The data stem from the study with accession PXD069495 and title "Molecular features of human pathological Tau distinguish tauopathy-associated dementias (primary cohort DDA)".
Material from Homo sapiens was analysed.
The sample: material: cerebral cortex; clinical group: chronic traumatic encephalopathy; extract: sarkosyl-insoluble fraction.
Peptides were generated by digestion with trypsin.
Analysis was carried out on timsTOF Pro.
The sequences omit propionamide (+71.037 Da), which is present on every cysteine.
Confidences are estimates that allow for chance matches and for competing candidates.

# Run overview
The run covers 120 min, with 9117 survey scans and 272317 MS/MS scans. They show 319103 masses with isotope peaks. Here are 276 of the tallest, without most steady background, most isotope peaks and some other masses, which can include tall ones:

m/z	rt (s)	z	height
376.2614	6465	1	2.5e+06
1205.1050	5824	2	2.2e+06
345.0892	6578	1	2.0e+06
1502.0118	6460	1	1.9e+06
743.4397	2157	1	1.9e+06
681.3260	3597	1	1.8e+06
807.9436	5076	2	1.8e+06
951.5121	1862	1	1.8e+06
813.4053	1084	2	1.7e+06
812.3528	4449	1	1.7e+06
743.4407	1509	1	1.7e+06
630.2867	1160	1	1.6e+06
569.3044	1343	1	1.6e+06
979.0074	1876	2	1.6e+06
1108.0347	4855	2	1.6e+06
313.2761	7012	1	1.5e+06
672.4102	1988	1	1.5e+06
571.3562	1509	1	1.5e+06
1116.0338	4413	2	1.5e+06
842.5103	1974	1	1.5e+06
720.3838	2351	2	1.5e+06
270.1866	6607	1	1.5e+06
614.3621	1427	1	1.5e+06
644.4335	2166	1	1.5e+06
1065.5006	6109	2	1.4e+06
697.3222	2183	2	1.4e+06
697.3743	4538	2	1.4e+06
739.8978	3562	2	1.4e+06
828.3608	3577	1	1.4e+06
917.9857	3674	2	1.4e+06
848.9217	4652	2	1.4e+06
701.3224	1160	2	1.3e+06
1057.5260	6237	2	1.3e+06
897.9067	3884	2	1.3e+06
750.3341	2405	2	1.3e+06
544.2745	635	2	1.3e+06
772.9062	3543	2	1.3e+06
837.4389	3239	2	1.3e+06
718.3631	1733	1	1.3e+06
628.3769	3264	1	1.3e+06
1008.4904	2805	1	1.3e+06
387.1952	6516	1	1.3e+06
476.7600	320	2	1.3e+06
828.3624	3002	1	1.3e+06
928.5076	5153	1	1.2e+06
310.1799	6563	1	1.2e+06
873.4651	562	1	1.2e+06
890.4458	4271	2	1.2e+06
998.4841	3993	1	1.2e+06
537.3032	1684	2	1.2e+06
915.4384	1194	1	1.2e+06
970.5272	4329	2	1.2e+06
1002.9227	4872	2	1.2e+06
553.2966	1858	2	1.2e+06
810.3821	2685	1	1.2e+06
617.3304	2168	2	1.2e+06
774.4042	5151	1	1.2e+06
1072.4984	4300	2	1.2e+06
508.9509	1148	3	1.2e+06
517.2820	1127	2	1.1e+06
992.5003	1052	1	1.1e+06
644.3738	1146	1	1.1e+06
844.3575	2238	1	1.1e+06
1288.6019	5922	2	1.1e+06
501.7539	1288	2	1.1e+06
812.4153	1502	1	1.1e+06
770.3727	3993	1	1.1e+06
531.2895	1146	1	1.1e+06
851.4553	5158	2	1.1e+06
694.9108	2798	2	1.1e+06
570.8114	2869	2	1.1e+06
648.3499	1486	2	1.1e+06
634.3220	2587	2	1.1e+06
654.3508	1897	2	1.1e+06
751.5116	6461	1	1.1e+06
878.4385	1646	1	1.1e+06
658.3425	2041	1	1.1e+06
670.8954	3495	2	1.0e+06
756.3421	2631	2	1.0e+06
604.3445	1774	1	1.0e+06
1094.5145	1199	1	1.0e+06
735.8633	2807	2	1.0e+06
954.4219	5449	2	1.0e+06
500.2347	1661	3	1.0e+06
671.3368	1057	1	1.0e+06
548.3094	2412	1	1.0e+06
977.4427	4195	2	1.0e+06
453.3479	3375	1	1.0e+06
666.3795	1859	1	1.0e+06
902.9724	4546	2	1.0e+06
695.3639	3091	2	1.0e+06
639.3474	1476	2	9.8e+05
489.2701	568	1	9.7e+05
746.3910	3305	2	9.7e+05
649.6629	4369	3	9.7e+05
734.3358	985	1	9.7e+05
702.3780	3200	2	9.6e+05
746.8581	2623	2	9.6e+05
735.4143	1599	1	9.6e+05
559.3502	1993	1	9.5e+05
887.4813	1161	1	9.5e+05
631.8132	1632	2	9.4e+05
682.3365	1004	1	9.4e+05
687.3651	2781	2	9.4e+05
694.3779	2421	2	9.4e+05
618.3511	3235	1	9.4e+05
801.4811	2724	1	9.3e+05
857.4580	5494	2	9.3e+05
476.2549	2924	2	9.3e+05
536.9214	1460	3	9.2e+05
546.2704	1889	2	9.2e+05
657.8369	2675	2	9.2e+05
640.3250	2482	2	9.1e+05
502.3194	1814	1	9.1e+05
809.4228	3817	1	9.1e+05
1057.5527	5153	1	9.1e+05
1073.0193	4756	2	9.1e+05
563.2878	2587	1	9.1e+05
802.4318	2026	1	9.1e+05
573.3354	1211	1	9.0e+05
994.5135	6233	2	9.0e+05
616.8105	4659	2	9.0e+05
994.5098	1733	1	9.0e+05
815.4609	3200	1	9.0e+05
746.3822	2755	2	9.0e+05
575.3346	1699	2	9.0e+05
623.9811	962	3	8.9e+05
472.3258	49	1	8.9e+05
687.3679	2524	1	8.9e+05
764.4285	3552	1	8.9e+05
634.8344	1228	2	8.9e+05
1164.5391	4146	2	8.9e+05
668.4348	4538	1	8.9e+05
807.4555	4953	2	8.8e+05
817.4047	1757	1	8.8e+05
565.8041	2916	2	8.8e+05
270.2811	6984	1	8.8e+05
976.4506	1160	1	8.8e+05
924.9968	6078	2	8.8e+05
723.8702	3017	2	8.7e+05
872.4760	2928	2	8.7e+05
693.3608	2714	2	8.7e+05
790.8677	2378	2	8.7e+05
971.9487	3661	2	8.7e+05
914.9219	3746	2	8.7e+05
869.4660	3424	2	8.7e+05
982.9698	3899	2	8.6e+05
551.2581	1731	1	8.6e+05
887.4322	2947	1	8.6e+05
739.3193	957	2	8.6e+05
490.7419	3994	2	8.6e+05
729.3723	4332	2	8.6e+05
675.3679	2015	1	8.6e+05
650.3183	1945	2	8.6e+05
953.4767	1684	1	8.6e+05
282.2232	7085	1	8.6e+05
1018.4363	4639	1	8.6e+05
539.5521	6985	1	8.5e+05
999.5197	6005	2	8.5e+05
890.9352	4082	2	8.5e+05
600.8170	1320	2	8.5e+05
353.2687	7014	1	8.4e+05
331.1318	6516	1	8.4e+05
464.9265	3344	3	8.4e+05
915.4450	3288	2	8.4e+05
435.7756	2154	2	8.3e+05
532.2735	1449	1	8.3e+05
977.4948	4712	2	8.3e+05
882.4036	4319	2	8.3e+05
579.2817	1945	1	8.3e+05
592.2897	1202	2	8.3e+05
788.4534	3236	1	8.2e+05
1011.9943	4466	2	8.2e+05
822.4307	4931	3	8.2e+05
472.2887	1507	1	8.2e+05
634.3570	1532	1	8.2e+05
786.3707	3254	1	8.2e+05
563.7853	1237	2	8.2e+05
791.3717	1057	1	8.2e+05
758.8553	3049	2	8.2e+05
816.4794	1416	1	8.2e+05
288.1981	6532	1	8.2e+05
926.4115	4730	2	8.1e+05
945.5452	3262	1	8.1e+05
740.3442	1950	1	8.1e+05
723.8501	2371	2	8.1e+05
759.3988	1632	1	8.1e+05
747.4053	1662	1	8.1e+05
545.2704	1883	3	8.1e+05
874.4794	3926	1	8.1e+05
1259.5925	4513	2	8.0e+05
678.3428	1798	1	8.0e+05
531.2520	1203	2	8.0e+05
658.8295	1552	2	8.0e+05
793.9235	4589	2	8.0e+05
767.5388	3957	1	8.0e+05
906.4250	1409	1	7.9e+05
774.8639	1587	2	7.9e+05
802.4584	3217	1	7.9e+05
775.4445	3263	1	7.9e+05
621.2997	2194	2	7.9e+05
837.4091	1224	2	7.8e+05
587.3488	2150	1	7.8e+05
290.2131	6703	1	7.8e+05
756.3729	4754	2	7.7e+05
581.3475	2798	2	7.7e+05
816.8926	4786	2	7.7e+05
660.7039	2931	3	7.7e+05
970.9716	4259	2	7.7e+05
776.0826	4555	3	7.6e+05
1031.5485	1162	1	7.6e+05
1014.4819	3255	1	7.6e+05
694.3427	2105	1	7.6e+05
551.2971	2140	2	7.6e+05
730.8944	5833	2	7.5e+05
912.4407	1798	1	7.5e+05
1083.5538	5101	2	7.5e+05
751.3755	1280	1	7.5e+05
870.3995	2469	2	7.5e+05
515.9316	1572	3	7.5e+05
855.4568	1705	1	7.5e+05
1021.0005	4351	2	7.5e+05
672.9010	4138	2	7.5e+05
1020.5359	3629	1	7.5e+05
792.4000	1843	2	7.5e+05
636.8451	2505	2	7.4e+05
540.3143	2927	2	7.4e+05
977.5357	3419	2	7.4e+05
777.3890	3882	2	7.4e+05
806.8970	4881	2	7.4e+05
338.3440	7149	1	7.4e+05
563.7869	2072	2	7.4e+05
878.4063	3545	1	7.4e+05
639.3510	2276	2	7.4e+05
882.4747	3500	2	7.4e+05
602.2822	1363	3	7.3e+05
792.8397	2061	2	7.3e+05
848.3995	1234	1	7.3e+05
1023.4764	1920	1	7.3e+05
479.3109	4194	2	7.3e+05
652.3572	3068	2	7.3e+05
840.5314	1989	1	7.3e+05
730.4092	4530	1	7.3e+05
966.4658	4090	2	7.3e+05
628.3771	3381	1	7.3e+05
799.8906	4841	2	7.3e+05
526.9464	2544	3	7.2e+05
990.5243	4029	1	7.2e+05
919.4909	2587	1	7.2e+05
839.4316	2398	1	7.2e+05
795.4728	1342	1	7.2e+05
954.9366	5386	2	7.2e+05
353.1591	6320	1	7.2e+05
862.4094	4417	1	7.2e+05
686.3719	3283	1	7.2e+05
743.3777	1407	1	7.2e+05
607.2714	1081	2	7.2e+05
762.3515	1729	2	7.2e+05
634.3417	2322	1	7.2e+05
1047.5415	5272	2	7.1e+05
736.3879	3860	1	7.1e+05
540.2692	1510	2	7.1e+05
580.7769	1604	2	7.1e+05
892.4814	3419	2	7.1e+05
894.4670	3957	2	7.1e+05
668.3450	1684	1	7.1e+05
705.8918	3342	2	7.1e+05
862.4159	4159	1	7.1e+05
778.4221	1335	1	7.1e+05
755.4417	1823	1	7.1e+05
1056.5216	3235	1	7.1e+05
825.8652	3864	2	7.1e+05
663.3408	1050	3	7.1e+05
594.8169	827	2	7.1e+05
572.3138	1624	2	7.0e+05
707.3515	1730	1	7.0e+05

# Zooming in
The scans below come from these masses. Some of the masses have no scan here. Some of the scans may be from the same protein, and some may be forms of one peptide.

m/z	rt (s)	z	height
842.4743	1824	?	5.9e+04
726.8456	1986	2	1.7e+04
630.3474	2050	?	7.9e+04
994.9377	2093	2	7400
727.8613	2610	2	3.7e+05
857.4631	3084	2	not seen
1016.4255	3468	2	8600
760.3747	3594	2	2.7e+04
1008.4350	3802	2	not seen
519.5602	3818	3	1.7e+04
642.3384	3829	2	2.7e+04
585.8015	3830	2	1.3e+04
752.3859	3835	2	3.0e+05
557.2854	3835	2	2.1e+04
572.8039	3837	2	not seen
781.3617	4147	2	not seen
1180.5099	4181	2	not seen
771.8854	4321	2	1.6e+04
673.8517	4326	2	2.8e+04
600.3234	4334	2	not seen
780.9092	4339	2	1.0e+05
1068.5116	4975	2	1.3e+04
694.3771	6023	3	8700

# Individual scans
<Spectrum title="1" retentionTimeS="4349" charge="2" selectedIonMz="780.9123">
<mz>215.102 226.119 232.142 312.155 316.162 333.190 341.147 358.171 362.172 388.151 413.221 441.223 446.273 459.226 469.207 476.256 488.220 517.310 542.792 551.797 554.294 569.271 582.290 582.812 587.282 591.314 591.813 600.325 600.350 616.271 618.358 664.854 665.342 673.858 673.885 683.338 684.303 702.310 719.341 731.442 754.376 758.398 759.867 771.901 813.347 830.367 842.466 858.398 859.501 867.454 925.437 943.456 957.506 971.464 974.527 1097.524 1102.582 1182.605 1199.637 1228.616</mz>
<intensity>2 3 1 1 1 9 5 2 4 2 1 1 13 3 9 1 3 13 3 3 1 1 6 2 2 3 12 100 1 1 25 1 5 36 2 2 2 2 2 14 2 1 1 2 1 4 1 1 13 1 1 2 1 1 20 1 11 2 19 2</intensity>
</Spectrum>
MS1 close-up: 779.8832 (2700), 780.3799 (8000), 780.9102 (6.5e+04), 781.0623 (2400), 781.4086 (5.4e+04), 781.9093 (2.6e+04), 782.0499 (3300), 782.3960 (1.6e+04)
Peptide: VDFPQDQLTALTGR (almost certain)
Fragment ions: {"b2": 215.102, "PQ internal": 226.119, "y2": 232.142, "y3-NH3": 316.162, "y3": 333.190, "PQD internal": 341.147, "b3": 362.172, "y4": 446.273, "b4": 459.226, "PQDQ internal": 469.207, "y5": 517.310, "y10-H2O 2+": 542.792, "y10 2+": 551.797, "b5-H2O": 569.271, "PQDQL internal": 582.290, "b5": 587.282, "y11-H2O 2+": 591.314, "y11-NH3 2+": 591.813, "y11 2+": 600.325, "y6-H2O": 600.350, "y6": 618.358, "y12-H2O 2+": 664.854, "y12-NH3 2+": 665.342, "y12 2+": 673.858, "PQDQLT internal": 683.338, "b6-H2O": 684.303, "b6": 702.310, "y7": 731.442, "precursor-H2O 2+": 771.901, "b7-NH3": 813.347, "b7": 830.367, "y8-NH3": 842.466, "y8": 859.501, "b8-H2O": 925.437, "b8": 943.456, "y9-NH3": 957.506, "y9": 974.527, "b10-H2O": 1097.524, "y10": 1102.582, "y11-NH3": 1182.605, "y11": 1199.637, "b11": 1228.616}

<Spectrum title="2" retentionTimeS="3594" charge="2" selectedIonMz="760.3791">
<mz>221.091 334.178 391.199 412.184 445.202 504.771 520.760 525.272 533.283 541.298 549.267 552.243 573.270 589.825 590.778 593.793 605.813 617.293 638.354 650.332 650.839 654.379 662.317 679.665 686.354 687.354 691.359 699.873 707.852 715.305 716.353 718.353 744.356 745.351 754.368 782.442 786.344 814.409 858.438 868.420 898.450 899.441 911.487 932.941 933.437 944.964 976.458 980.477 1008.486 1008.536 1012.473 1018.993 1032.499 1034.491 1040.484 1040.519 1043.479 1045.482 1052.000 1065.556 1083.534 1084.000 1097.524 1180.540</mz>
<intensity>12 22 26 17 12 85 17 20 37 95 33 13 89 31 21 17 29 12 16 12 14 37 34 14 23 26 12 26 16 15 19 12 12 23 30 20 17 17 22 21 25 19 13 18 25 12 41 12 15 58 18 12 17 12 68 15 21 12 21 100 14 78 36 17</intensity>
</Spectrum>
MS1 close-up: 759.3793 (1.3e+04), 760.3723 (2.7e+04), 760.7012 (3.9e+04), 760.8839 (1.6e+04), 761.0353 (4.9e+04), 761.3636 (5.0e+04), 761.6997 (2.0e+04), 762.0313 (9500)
Peptide: GYLGPEQLP[Oxidation]DCLK (less likely)
Fragment ions: {"b2": 221.091, "b3": 334.178, "b4": 391.199, "y4": 549.267, "y10 2+": 593.793, "b6": 617.293, "y11 2+": 650.332, "y11 2+ iso1": 650.839, "y5": 662.317, "b7": 745.351, "b8": 858.438, "y8": 1032.499}

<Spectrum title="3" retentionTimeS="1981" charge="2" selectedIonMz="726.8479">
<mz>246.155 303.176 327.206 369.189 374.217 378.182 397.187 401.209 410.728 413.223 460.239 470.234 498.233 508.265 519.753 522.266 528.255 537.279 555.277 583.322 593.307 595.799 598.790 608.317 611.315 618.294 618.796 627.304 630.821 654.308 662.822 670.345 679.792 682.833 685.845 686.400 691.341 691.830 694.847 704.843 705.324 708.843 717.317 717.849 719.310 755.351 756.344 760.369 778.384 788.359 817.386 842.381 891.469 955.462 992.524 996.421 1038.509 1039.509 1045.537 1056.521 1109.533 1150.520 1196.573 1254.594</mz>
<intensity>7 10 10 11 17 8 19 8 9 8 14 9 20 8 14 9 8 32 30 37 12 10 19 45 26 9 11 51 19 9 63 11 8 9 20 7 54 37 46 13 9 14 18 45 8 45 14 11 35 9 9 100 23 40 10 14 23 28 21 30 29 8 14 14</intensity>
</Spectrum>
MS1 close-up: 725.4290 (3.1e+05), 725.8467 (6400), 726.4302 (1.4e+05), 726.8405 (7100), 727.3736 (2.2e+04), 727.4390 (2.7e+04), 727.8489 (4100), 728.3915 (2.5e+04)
Peptide: AGAGSAT[Dehydrated]LSM[Oxidation]AYAGAR (highly likely)
Fragment ions: {"y2": 246.155, "y3": 303.176, "y4": 374.217, "b6-H2O": 397.187, "a7": 470.234, "b7": 498.233, "y10 2+": 519.753, "y5": 537.279, "y11 2+": 555.277, "a8": 583.322, "b8-H2O": 593.307, "y12 2+": 598.790, "y6": 608.317, "b8": 611.315, "y13-H2O 2+": 618.294, "y13-NH3 2+": 618.796, "y13 2+": 627.304, "y14-CH4SO 2+": 630.821, "y14-NH3 2+": 654.308, "y14 2+": 662.822, "y15 2+": 691.341, "precursor-CH4SO 2+": 694.847, "precursor-H2O 2+": 717.849, "y7": 755.351, "y8-CH4SO": 778.384, "y8": 842.381, "y9-CH4SO": 891.469, "y9": 955.462, "y10": 1038.509, "y10 iso1": 1039.509, "y11-CH4SO": 1045.537, "y11": 1109.533, "b13": 1150.520, "y12": 1196.573}

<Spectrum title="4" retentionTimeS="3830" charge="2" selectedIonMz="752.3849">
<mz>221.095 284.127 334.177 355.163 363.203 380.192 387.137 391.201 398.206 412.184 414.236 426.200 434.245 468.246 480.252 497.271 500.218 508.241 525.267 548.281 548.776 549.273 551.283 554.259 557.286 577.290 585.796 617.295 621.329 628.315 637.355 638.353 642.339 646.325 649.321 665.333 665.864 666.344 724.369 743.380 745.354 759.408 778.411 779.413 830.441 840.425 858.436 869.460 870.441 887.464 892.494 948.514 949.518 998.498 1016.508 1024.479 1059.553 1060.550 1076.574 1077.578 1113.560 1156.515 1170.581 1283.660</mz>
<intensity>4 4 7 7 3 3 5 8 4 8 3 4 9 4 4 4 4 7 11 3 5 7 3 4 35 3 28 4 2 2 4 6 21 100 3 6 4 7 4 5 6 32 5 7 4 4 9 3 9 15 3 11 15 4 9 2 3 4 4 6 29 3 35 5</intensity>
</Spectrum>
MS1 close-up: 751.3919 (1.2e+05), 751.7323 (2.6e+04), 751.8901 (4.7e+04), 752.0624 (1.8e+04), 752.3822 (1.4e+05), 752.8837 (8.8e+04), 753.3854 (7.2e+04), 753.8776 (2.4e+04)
Peptide: GYLGPEQLPDCLK (almost certain)
Fragment ions: {"b2": 221.095, "GPE internal": 284.127, "b3": 334.177, "PEQ internal": 355.163, "a4": 363.203, "PDC internal": 387.137, "b4": 391.201, "GPEQ internal": 412.184, "y3": 434.245, "PEQL internal": 468.246, "LPDC internal": 500.218, "y9-H2O 2+": 548.281, "y9-NH3 2+": 548.776, "y4": 549.273, "y9 2+": 557.286, "y10-NH3 2+": 577.290, "y10 2+": 585.796, "b6": 617.295, "y5-H2O": 628.315, "y11 2+": 642.339, "y5": 646.325, "precursor-H2O 2+": 743.380, "b7": 745.354, "y6": 759.408, "a8": 830.441, "b8-H2O": 840.425, "b8": 858.436, "y7-H2O": 869.460, "y7-NH3": 870.441, "y7": 887.464, "y8-H2O": 998.498, "y8": 1016.508, "y9": 1113.560, "y10": 1170.581, "y11": 1283.660}
Looks chimeric with: GDGPVQGIINFEQK [z=2] - b5 426.200, y4 551.283, b6 554.259, b8 724.369, y6 778.411, y8 948.514, y9 1076.574

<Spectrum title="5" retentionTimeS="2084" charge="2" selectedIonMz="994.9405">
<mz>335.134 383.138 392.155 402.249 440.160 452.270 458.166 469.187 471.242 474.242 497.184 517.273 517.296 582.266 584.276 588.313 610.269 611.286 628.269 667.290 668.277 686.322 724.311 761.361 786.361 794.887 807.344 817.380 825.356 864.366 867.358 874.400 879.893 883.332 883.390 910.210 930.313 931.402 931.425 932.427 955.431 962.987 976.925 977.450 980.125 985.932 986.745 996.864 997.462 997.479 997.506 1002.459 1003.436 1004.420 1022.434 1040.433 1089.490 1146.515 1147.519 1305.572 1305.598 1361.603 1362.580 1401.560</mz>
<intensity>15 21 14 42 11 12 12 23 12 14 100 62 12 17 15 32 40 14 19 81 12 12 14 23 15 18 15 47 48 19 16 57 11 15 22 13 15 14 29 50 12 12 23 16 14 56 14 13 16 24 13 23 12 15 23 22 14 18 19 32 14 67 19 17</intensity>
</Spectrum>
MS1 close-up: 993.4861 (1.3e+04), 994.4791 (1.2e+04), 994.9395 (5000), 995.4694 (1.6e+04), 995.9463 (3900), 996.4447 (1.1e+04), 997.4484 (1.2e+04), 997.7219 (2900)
Peptide: EPCGGLGGTGSAGGGGDAN[Deamidated]GGLR (almost certain)
Fragment ions: {"b3-H2O": 383.138, "y4": 402.249, "b4-H2O": 440.160, "b4": 458.166, "b5-H2O": 497.184, "y5": 517.273, "y6": 588.313, "b6-H2O": 610.269, "b6": 628.269, "b7-H2O": 667.290, "b8-H2O": 724.311, "y20-NH3 2+": 786.361, "y9": 817.380, "b9-H2O": 825.356, "y10": 874.400, "y11": 931.425, "precursor-H2O 2+": 985.932, "y12": 1002.459, "b12-H2O": 1040.433, "y13": 1089.490, "y14": 1146.515, "y14 iso1": 1147.519, "y17": 1361.603, "b17": 1401.560}

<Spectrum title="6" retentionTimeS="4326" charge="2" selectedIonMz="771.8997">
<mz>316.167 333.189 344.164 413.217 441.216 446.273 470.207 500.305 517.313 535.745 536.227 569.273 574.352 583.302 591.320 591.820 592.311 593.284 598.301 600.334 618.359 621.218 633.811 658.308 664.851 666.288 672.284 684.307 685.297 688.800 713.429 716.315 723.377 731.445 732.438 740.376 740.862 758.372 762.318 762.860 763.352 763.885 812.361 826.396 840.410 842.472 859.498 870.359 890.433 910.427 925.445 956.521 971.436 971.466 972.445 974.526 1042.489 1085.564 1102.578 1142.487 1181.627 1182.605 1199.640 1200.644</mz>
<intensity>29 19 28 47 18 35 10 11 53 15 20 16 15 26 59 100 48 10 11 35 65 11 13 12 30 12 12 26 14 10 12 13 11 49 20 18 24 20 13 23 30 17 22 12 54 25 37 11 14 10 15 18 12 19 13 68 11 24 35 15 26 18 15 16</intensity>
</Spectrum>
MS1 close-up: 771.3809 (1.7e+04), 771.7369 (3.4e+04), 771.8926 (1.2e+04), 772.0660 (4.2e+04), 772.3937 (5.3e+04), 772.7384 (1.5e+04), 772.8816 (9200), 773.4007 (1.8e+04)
Compared with scan 1, the neutral mass is about 18.03 Da lighter. Shared peaks include that scan's y5, y6, y7, y8, y9, y10, y11 and y11 2+. Moved by the same mass: scan 1's b8 to 925.445.
Peptide: VD[Dehydrated]FPQDQLTALTGR (more likely than not)
Fragment ions: {"a3": 316.167, "y3": 333.189, "b3": 344.164, "a4": 413.217, "b4": 441.216, "y4": 446.273, "D[Dehydrated]FPQ internal": 470.207, "y5": 517.313, "b5": 569.273, "y11-H2O 2+": 591.320, "y11-NH3 2+": 591.820, "y11 2+": 600.334, "y6": 618.359, "y12-H2O 2+": 664.851, "b6-H2O": 666.288, "b6": 684.307, "y7-H2O": 713.429, "y7": 731.445, "b7": 812.361, "y8-NH3": 842.472, "y8": 859.498, "b8": 925.445, "y9-H2O": 956.521, "y9": 974.526, "y10-NH3": 1085.564, "y10": 1102.578, "y11-H2O": 1181.627, "y11-NH3": 1182.605, "y11": 1199.640, "y11 iso1": 1200.644}

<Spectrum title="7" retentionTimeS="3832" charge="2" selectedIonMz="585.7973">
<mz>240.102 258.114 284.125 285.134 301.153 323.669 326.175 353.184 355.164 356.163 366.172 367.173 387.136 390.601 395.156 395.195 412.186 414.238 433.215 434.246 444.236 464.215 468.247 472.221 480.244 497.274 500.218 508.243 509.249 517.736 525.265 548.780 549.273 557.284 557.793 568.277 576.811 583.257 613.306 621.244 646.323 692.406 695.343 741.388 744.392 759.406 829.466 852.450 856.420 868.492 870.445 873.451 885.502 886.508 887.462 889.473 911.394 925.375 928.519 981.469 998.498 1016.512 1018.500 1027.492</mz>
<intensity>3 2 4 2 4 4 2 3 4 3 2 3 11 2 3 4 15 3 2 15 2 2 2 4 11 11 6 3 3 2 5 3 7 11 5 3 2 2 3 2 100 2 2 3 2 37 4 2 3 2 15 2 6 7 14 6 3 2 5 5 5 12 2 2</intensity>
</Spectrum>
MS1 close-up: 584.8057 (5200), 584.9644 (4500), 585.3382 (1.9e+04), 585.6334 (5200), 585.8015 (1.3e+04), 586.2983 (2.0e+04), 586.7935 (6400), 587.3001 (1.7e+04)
Relative to scan 4, this peptide measures about 333.18 Da lighter. Shared peaks include scan 4's y3, y4, y5, y6, y7, y8 and y9 2+. Shifted by that mass: that scan's b6 to 284.125 (b3 here), b7 to 412.186 (b4 here), b8 to 525.265 (b5 here).
Peptide: GPEQLPDCLK (almost certain)
Fragment ions: {"b3": 284.125, "y5 2+": 323.669, "PEQ internal": 355.164, "PDC internal": 387.136, "b4-NH3": 395.156, "b4": 412.186, "y3": 434.246, "y7 2+": 444.236, "PEQL internal": 468.247, "a5": 497.274, "LPDC internal": 500.218, "b5-NH3": 508.243, "b5": 525.265, "y9-NH3 2+": 548.780, "y4": 549.273, "y9 2+": 557.284, "y5": 646.323, "y6-H2O": 741.388, "y6": 759.406, "y7-NH3": 870.445, "y7": 887.462, "b8": 911.394, "y8-H2O": 998.498, "y8": 1016.512}

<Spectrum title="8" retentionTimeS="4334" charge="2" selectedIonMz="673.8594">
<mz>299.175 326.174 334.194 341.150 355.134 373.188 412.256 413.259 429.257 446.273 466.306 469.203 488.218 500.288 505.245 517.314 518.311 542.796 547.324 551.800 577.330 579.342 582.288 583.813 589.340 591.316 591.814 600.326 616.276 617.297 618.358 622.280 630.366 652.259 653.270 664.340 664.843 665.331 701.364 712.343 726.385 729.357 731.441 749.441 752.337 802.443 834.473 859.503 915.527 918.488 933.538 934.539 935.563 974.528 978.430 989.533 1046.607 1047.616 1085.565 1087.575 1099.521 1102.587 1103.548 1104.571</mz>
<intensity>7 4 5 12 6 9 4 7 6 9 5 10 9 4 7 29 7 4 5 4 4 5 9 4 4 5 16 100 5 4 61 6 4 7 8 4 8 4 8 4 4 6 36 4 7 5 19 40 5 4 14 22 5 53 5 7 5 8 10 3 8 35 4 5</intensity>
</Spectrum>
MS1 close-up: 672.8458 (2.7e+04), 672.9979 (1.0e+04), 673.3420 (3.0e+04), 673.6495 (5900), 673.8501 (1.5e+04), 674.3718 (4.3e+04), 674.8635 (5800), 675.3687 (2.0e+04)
Relative to scan 1, the neutral mass is about 214.11 Da lighter. The peaks in common include scan 1's y5, y6, y7, y8, y9, y10, y10 2+ and y11 2+. Shifted by that mass: that scan's b7 to 616.276 (b5 here), b8 to 729.357 (b6 here).
Peptide: FPQDQLTALTGR (almost certain)
Fragment ions: {"b3": 373.188, "y4": 446.273, "PQDQ internal": 469.203, "b4": 488.218, "y5-NH3": 500.288, "y5": 517.314, "y10-H2O 2+": 542.796, "y10 2+": 551.800, "PQDQL internal": 582.288, "y11-H2O 2+": 591.316, "y11-NH3 2+": 591.814, "y11 2+": 600.326, "b5": 616.276, "y6": 618.358, "a6": 701.364, "b6": 729.357, "y7": 731.441, "y8": 859.503, "y9": 974.528, "y10-NH3": 1085.565, "y10": 1102.587}

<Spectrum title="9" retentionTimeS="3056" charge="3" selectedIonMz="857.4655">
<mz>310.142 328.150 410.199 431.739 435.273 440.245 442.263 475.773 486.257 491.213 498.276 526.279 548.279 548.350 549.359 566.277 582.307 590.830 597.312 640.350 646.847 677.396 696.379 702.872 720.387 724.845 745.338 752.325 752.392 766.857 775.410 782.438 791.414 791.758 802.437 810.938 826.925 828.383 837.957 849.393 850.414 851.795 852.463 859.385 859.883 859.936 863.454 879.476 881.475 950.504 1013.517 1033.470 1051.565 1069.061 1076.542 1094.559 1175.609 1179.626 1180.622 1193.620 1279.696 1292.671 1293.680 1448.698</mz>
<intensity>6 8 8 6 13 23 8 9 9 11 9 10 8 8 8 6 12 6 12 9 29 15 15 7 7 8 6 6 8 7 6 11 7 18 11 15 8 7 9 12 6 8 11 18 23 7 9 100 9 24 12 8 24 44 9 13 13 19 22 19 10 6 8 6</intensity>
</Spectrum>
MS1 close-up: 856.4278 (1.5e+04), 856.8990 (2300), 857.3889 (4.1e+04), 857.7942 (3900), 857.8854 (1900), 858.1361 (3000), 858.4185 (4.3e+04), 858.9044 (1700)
Peptide: VVHVLEGESGSVVVQTAPGQVVSHR (almost certain)
Fragment ions: {"y8-NH3 2+": 431.739, "b4": 435.273, "y8 2+": 440.245, "y4": 498.276, "y10 2+": 526.279, "b5": 548.350, "b12 2+": 597.312, "b13 2+": 646.847, "b6": 677.396, "b14 2+": 696.379, "y7": 782.438, "y23 3+": 791.414, "y16-NH3 2+": 802.437, "b16 2+": 810.938, "precursor-NH3 3+": 851.795, "b8": 863.454, "y8": 879.476, "b9": 950.504, "y10": 1051.565, "b11-H2O": 1076.542, "b11": 1094.559, "b12-H2O": 1175.609, "y11": 1179.626, "y11 iso1": 1180.622, "b12": 1193.620, "b13": 1292.671, "b13 iso1": 1293.680}

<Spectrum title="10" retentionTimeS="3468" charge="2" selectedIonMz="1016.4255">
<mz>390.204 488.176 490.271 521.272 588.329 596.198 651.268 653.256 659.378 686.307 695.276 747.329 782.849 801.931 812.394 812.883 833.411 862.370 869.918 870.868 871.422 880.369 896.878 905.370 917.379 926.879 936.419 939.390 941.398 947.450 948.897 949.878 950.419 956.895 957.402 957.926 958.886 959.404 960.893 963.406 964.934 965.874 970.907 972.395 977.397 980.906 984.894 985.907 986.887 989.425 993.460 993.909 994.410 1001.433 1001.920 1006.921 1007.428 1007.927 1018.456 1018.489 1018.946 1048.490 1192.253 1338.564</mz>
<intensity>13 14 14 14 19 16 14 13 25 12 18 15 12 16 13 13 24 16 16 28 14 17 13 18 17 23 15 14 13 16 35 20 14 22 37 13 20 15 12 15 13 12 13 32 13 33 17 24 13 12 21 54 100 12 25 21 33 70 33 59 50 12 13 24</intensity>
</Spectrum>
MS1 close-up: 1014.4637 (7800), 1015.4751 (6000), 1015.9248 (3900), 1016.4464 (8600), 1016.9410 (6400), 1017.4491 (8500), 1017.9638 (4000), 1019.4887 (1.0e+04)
Peptide: YECEVTNELEDDAGM[Oxidation]VK (highly likely)
Fragment ions: {"y5": 521.272, "b4": 596.198, "b5": 695.276, "y8-H2O": 862.370, "y8": 880.369, "y9": 993.460, "precursor-H2O 2+": 1007.428, "precursor-NH3 2+": 1007.927}

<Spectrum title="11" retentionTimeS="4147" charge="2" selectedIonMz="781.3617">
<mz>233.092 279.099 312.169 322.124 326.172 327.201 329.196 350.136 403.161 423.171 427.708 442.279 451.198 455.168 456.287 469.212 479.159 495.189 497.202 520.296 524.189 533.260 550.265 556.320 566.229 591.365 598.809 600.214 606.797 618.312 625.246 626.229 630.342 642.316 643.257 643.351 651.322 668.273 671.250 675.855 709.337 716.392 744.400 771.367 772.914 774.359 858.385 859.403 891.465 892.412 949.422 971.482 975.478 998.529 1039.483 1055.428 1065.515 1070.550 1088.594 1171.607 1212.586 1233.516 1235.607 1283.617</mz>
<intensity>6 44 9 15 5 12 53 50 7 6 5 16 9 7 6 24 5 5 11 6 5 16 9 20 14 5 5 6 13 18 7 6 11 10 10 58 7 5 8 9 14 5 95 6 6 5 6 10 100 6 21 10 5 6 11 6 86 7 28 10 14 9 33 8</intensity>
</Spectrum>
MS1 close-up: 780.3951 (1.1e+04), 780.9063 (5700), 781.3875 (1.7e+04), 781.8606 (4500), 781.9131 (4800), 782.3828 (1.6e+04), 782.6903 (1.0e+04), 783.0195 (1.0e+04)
Peptide: YDAFCFTSNLPGR (almost certain)
Fragment ions: {"b2": 279.099, "y3-NH3": 312.169, "FC internal": 322.124, "y3": 329.196, "b3": 350.136, "CFT internal": 423.171, "y4": 442.279, "b4": 497.202, "y9 2+": 533.260, "y5": 556.320, "y10 2+": 606.797, "y11 2+": 642.316, "a5": 643.257, "y6": 643.351, "b5": 671.250, "y7": 744.400, "y8": 891.465, "y9": 1065.515, "y10": 1212.586, "b10": 1233.516, "y11": 1283.617}

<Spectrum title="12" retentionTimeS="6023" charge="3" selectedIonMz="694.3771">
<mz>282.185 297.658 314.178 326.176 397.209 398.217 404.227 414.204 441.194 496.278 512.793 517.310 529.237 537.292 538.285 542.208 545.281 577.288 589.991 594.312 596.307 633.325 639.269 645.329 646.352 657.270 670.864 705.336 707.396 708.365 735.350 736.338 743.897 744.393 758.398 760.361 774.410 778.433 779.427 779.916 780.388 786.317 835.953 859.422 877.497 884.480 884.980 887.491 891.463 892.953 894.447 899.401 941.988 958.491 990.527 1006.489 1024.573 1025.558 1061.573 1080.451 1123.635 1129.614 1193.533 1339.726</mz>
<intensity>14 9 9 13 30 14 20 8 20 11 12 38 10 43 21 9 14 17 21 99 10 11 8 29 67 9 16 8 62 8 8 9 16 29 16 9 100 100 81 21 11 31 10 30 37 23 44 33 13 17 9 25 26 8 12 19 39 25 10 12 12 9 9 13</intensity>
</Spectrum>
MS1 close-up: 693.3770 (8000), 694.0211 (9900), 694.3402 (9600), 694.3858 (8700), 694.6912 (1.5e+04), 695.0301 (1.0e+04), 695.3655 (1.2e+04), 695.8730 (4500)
Peptide: VVDPLAFTDVFVALGPQHR (almost certain)
Fragment ions: {"y5 2+": 297.658, "DPLA internal": 397.209, "y9 2+": 512.793, "y4": 537.292, "y5-NH3": 577.288, "y16 3+": 589.991, "y5": 594.312, "PLAFTD internal": 645.329, "y6": 707.396, "y13 2+": 743.897, "y7": 778.433, "y14 2+": 779.427, "y15 2+": 835.953, "y8": 877.497, "y16 2+": 884.480, "y16 2+ iso1": 884.980, "y17 2+": 941.988, "b9": 958.491, "y9": 1024.573, "y10": 1123.635, "y12": 1339.726}

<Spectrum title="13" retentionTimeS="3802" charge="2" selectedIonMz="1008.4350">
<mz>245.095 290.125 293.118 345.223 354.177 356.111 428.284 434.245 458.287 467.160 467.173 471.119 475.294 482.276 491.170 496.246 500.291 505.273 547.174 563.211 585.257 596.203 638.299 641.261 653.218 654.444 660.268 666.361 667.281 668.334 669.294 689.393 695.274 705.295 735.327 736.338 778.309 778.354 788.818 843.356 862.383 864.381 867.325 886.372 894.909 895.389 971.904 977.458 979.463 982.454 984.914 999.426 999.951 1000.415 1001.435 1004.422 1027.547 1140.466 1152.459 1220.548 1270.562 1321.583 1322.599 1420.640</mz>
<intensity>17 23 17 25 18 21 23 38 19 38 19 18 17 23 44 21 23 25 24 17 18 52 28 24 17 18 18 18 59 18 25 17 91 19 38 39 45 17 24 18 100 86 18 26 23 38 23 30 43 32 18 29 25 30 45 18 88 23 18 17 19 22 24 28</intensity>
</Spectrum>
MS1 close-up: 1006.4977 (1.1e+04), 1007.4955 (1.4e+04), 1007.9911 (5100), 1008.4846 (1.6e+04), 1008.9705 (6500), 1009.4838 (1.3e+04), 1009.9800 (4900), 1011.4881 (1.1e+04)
Against scan 10, this peptide measures about 15.98 Da lighter. Shared peaks include that scan's b4 and b5. Moved by the same mass: scan 10's y8 to 864.381, y9 to 977.458.
Peptide: YECEVTNELEDDAGMVK (almost certain)
Fragment ions: {"b2": 293.118, "y4": 434.245, "b3": 467.160, "y5": 505.273, "b4": 596.203, "a5": 667.281, "b5": 695.274, "y7": 735.327, "b6-H2O": 778.309, "y15 2+": 862.383, "y8": 864.381, "y9": 977.458, "precursor-H2O 2+": 999.426, "y11": 1220.548, "y12": 1321.583, "y13": 1420.640}

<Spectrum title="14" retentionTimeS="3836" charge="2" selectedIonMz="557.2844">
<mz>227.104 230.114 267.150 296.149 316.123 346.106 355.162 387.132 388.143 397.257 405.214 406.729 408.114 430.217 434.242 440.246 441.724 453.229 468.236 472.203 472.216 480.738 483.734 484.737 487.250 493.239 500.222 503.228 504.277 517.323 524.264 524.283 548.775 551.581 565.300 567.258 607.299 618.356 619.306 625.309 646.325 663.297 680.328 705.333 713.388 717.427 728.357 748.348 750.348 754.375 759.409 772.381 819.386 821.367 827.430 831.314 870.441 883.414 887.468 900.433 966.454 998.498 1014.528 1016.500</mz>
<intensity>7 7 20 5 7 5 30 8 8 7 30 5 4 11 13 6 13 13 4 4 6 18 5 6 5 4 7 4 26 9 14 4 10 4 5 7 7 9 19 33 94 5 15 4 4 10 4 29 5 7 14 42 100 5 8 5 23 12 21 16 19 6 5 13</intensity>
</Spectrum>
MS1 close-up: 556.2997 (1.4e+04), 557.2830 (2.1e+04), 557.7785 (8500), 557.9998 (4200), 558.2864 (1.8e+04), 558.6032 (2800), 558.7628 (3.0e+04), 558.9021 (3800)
Against scan 7, this peptide measures about 57.03 Da lighter. Shared peaks include scan 7's y3, y5, y6 and y7. Shifted by that mass: scan 7's b3 to 227.104 (b2 here), b4 to 355.162 (b3 here).
Peptide: PEQLPDCLK (almost certain)
Fragment ions: {"b2": 227.104, "b3": 355.162, "PDC internal": 387.132, "y3": 434.242, "LPDC internal": 500.222, "precursor-NH3 2+": 548.775, "b5": 565.300, "y5": 646.325, "b6-NH3": 663.297, "b6": 680.328, "y6": 759.409, "y7-NH3": 870.441, "y7": 887.468, "y8-H2O": 998.498}

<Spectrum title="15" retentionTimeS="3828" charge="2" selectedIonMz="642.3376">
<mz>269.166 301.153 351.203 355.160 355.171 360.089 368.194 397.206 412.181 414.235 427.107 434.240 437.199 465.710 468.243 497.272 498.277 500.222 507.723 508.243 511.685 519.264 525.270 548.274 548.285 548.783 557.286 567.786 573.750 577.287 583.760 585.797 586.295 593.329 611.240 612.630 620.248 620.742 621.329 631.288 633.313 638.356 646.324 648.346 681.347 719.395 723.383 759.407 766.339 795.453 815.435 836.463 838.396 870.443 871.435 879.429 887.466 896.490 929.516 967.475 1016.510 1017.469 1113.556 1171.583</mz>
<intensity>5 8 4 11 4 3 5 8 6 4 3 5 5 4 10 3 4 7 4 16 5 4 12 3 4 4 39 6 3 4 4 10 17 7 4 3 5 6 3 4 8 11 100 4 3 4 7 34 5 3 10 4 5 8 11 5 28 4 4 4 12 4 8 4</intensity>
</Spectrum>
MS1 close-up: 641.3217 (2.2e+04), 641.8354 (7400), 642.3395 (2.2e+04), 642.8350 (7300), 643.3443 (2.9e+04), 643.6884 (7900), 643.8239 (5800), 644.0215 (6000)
Compared with scan 7, the neutral mass is about 113.08 Da heavier. The peaks in common include scan 7's y3, y5, y6, y7, y8 and y9 2+. Moved by the same mass: scan 7's b3 to 397.206 (b4 here), b4 to 525.270 (b5 here), b5 to 638.356 (b6 here).
Peptide: LGPEQLPDCLK (almost certain)
Fragment ions: {"PEQ internal": 355.160, "b4": 397.206, "GPEQ internal": 412.181, "y3": 434.240, "PEQL internal": 468.243, "a5": 497.272, "b5-NH3": 508.243, "b5": 525.270, "y9-H2O 2+": 548.274, "y9 2+": 557.286, "y10-NH3 2+": 577.287, "y10 2+": 585.797, "b6-NH3": 621.329, "b6": 638.356, "y5": 646.324, "y6": 759.407, "y7-NH3": 870.443, "y7": 887.466, "y8": 1016.510, "y9": 1113.556}

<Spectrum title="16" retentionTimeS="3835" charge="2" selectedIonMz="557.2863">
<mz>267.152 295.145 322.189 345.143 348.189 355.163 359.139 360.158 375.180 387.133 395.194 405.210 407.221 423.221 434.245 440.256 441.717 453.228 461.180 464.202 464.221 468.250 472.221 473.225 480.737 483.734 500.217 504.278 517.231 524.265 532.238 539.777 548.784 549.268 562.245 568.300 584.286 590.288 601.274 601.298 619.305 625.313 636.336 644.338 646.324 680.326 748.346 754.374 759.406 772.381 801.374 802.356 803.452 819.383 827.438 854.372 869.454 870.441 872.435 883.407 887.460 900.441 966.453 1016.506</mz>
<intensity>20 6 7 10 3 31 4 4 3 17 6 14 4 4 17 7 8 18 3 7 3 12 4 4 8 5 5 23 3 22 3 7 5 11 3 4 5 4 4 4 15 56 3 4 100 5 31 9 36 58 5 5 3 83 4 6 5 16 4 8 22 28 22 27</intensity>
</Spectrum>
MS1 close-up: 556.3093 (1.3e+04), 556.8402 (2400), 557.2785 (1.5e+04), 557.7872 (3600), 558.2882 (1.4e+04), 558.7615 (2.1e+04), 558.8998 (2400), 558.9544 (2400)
Same precursor as scan 14 and at about the same time. The peaks in common include scan 14's b3, b6, y3, y5, y6 and y7.
Peptide: PEQLPDCLK (almost certain)
Fragment ions: {"b3": 355.163, "PDC internal": 387.133, "y3": 434.245, "b4": 468.250, "LPDC internal": 500.217, "y4-NH3": 532.238, "y4": 549.268, "y5": 646.324, "b6": 680.326, "y6": 759.406, "b7": 854.372, "y7-H2O": 869.454, "y7-NH3": 870.441, "y7": 887.460, "y8": 1016.506}

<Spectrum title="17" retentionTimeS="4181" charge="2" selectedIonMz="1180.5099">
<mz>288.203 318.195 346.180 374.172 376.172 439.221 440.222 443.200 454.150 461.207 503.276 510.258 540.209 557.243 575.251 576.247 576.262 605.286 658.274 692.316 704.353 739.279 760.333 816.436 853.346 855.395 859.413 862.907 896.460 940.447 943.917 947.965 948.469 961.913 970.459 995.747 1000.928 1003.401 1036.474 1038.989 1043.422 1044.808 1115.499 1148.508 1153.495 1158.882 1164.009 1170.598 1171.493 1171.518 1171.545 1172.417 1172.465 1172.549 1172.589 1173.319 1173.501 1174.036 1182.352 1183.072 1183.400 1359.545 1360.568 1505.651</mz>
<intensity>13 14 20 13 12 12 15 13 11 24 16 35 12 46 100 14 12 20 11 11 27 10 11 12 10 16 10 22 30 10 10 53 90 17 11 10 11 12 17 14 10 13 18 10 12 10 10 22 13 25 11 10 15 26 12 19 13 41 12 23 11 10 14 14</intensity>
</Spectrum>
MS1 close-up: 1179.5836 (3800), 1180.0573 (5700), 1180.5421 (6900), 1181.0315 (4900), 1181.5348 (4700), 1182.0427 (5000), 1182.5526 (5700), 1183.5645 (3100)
Peptide: [Formyl]-MTLSNPSELDELM[Oxidation]SEEAYEK (about even)
Fragment ions: {"a3": 346.180, "b3": 374.172, "y3": 439.221, "b4-H2O": 443.200, "b4": 461.207, "y4": 510.258, "b5-H2O": 557.243, "b5": 575.251, "y9": 1115.499, "precursor-CH4SO 2+": 1148.508, "precursor-H2O 2+": 1171.518, "y11": 1359.545, "b13": 1505.651}

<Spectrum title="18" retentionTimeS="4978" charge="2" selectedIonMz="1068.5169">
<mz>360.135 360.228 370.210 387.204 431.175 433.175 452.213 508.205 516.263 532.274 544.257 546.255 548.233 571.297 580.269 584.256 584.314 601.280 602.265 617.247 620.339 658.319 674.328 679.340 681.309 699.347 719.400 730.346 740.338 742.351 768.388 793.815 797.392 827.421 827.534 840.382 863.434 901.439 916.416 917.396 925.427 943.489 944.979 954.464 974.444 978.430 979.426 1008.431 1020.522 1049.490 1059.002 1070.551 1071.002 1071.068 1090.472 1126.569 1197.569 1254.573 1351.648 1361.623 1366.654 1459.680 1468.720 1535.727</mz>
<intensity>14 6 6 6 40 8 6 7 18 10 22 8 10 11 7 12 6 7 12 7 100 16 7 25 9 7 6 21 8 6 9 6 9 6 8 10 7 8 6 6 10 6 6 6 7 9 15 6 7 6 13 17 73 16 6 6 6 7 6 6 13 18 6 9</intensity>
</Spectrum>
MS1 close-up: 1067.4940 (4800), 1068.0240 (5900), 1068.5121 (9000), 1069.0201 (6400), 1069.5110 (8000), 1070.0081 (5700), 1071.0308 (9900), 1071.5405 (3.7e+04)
Peptide: CANALGPSPYADWVPFQTK (highly likely)
Fragment ions: {"b3": 360.135, "ANAL internal": 370.210, "b4": 431.175, "a5": 516.263, "b5": 544.257, "b6-NH3": 584.256, "b6": 601.280, "y5": 620.339, "b7-NH3": 681.309, "y6": 719.400, "y13 2+": 768.388, "y8": 1020.522, "y11": 1351.648, "y13": 1535.727}

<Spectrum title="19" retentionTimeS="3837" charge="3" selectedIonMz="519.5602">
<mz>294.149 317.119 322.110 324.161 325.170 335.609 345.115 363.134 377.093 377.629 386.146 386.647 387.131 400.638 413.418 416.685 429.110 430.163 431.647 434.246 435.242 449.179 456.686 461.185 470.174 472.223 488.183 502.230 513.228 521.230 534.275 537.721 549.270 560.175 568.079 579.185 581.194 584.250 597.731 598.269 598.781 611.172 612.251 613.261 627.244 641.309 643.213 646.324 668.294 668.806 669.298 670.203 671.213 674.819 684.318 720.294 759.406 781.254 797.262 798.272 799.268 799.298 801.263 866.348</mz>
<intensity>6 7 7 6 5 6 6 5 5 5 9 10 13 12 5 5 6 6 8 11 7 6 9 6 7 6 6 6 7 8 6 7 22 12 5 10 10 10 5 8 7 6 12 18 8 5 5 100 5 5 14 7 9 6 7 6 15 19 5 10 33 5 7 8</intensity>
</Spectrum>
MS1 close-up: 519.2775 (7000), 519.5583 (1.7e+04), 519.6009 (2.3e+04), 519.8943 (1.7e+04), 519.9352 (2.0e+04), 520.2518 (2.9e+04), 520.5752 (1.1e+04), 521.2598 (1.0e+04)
Against scan 4, this peptide measures about 52.90 Da heavier. The peaks in common include that scan's y3, y4, y5 and y6. Shifted by that mass, divided by the ion's charge: scan 4's b6 to 670.203, b7 to 798.272, y10 2+ to 612.251.
Peptide: GYLGPEQLPDCLK plus an iron(III) ion in place of three protons (+52.911 Da), site not determined (highly likely)
Fragment ions: {"PDC internal": 387.131, "y3": 434.246, "y4": 549.270, "y10 2+": 612.251, "y5": 646.324, "b6": 670.203, "y6": 759.406, "b7": 798.272}

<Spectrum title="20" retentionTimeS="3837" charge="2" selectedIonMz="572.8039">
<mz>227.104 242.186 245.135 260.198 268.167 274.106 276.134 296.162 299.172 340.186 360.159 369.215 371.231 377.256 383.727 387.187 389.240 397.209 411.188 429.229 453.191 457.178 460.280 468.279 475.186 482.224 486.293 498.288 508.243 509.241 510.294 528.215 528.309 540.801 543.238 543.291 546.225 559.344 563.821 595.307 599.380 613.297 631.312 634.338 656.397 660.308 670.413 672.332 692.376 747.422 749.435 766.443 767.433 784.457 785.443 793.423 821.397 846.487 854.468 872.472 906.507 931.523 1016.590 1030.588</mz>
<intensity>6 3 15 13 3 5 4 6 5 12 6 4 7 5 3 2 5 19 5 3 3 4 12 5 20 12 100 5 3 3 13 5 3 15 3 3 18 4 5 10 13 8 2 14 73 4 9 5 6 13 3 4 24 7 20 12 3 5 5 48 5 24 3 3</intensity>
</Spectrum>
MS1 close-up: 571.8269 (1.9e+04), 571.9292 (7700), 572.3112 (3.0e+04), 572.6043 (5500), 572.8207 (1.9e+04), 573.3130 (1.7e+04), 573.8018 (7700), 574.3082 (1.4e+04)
Peptide: [Formyl]-MISDAIPELK (highly likely)
Fragment ions: {"PE internal": 227.104, "y2-H2O": 242.186, "a2": 245.135, "y2": 260.198, "SDA internal": 274.106, "IPE internal": 340.186, "b3": 360.159, "y3-H2O": 371.231, "ISDA internal": 387.187, "y3": 389.240, "DAIP internal": 397.209, "b4-H2O": 457.178, "y4-H2O": 468.279, "b4": 475.186, "y4": 486.293, "b5-H2O": 528.215, "b5": 546.225, "y5": 599.380, "y6": 670.413, "y7-H2O": 767.433, "y7": 785.443, "y8-H2O": 854.468, "y8": 872.472}

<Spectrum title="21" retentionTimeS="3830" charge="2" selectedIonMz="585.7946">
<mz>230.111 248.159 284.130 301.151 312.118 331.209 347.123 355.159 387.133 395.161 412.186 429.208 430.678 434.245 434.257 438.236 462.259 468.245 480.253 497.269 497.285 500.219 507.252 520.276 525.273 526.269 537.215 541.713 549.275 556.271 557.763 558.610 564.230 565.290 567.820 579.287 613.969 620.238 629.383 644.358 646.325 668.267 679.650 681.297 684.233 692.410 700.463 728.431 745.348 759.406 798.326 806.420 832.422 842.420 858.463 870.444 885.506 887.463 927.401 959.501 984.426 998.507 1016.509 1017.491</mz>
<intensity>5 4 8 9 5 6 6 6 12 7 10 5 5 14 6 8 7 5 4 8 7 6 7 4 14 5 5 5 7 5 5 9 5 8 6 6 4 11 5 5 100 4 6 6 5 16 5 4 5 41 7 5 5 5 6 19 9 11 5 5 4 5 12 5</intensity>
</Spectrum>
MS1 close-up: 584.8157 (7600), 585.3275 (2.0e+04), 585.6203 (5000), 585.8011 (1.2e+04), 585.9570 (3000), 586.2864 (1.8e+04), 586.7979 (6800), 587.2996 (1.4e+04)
The same precursor as scan 7 and at about the same time. Recurring here: that scan's b4, b5, y3, y4, y5, y6, y7 and y8.
Peptide: GPEQLPDCLK (almost certain)
Fragment ions: {"PDC internal": 387.133, "b4-NH3": 395.161, "b4": 412.186, "y3": 434.245, "PEQL internal": 468.245, "LPDC internal": 500.219, "b5-H2O": 507.252, "b5": 525.273, "y4": 549.275, "y5": 646.325, "y6": 759.406, "y7-NH3": 870.444, "y7": 887.463, "y8-H2O": 998.507, "y8": 1016.509}

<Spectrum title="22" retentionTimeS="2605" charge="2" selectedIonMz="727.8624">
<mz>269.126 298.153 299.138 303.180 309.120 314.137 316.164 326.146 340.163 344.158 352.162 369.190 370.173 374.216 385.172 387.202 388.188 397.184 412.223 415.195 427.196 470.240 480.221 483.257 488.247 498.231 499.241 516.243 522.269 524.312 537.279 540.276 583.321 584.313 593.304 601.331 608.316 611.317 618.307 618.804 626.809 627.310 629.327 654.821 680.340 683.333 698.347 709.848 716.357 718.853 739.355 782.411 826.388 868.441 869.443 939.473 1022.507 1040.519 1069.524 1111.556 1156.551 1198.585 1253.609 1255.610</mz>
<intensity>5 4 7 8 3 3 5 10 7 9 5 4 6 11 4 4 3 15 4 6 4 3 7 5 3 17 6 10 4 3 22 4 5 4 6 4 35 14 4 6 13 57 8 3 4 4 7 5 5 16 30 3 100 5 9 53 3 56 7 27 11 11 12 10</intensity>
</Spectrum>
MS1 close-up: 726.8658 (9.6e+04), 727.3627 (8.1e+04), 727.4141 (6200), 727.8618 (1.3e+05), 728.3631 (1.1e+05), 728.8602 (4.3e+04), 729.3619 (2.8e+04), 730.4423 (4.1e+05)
Compared with scan 3, this peptide measures about 2.03 Da heavier. Recurring here: that scan's y3, y4, y5 and y6. Moved by the same mass: scan 3's y10 to 1040.519, y11 to 1111.556, y12 to 1198.585.
Peptide: AGAGSATLSMAYAGAR (almost certain)
Fragment ions: {"y3": 303.180, "a5": 316.164, "b5-H2O": 326.146, "b5": 344.158, "y4": 374.216, "a6": 387.202, "b6-H2O": 397.184, "b6": 415.195, "y9 2+": 470.240, "a7": 488.247, "b7-H2O": 498.231, "b7": 516.243, "y5": 537.279, "a8": 601.331, "y6": 608.316, "b8-H2O": 611.317, "b8": 629.327, "y14-H2O 2+": 654.821, "y15-H2O 2+": 683.333, "b9-H2O": 698.347, "b9": 716.357, "precursor-H2O 2+": 718.853, "y7": 739.355, "y8": 826.388, "y9": 939.473, "y10-H2O": 1022.507, "y10": 1040.519, "y11": 1111.556, "y12": 1198.585, "y13": 1255.610}

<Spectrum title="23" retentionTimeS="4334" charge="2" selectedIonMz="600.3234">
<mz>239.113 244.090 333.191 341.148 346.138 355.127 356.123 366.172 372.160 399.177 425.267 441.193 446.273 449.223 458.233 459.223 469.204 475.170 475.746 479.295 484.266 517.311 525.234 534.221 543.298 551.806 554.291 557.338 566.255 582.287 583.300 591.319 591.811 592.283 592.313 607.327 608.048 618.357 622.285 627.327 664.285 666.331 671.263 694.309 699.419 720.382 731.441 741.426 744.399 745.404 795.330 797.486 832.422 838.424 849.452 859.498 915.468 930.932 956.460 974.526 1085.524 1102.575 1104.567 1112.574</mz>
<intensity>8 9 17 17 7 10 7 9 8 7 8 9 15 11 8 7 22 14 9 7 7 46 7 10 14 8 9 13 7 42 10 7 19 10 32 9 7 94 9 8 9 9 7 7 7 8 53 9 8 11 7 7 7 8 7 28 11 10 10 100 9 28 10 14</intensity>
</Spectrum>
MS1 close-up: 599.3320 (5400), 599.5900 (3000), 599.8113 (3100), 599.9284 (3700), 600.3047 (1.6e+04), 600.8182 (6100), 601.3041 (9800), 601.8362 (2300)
Against scan 8, this peptide measures about 147.07 Da lighter. The peaks in common include scan 8's y4, y5, y6, y7, y8, y9, y10 and y10 2+. Shifted by that mass: that scan's b4 to 341.148 (b3 here), b5 to 469.204 (b4 here), b6 to 582.287 (b5 here).
Peptide: PQDQLTALTGR (almost certain)
Fragment ions: {"y3": 333.191, "b3": 341.148, "y4": 446.273, "b4": 469.204, "y5": 517.311, "y10 2+": 551.806, "a5": 554.291, "b5": 582.287, "precursor-H2O 2+": 591.319, "precursor-NH3 2+": 591.811, "y6": 618.357, "y7": 731.441, "b8-H2O": 849.452, "y8": 859.498, "y9": 974.526, "y10": 1102.575}

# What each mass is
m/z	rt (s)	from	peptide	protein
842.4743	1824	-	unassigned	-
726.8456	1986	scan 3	AGAGSAT[Dehydrated]LSM[Oxidation]AYAGAR	MDH2
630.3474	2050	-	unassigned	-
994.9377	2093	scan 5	EPCGGLGGTGSAGGGGDAN[Deamidated]GGLR	HAPLN4
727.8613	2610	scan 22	AGAGSATLSMAYAGAR	MDH2
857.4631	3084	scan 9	VVHVLEGESGSVVVQTAPGQVVSHR	HAPLN4
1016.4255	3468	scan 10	YECEVTNELEDDAGM[Oxidation]VK	HAPLN4
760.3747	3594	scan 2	GYLGPEQLP[Oxidation]DCLK (only a guess)	MDH2, if the peptide is right
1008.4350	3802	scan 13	YECEVTNELEDDAGMVK	HAPLN4
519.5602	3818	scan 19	GYLGPEQLPDCLK and an iron(III) ion in place of three protons (+52.911 Da), position not fixed by the fragments	MDH2
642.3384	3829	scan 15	LGPEQLPDCLK	MDH2
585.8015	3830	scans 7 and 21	GPEQLPDCLK	MDH2
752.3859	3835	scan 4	GYLGPEQLPDCLK	MDH2
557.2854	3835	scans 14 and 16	PEQLPDCLK	MDH2
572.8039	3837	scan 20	[Formyl]-MISDAIPELK	MDH2
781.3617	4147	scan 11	YDAFCFTSNLPGR	HAPLN4
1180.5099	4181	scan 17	[Formyl]-MTLSNPSELDELM[Oxidation]SEEAYEK (only a guess)	GCSH, if the peptide is right
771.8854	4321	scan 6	VD[Dehydrated]FPQDQLTALTGR (uncertain)	MDH2, if the peptide is right
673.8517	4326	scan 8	FPQDQLTALTGR	MDH2
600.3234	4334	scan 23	PQDQLTALTGR	MDH2
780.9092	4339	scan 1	VDFPQDQLTALTGR	MDH2
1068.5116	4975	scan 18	CANALGPSPYADWVPFQTK	TYRO3
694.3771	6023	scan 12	VVDPLAFTDVFVALGPQHR	HAPLN4

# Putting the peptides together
- Scans 1, 3, 4, 7, 8, 14, 15, 16, 19, 20, 21, 22 and 23: 9 peptides of Malate dehydrogenase, mitochondrial (MDH2, P40926). These scans cover residues 79-91, 216-229, 242-257 and 315-324 of its 338 residues. Scans 2 and 6 may belong here too.
- Scans 5, 9, 10, 11, 12 and 13: 5 peptides of Hyaluronan and proteoglycan link protein 4 (HAPLN4, Q86UW8). These scans cover residues 36-60, 89-107, 141-157, 228-250 and 262-274 of its 402 residues.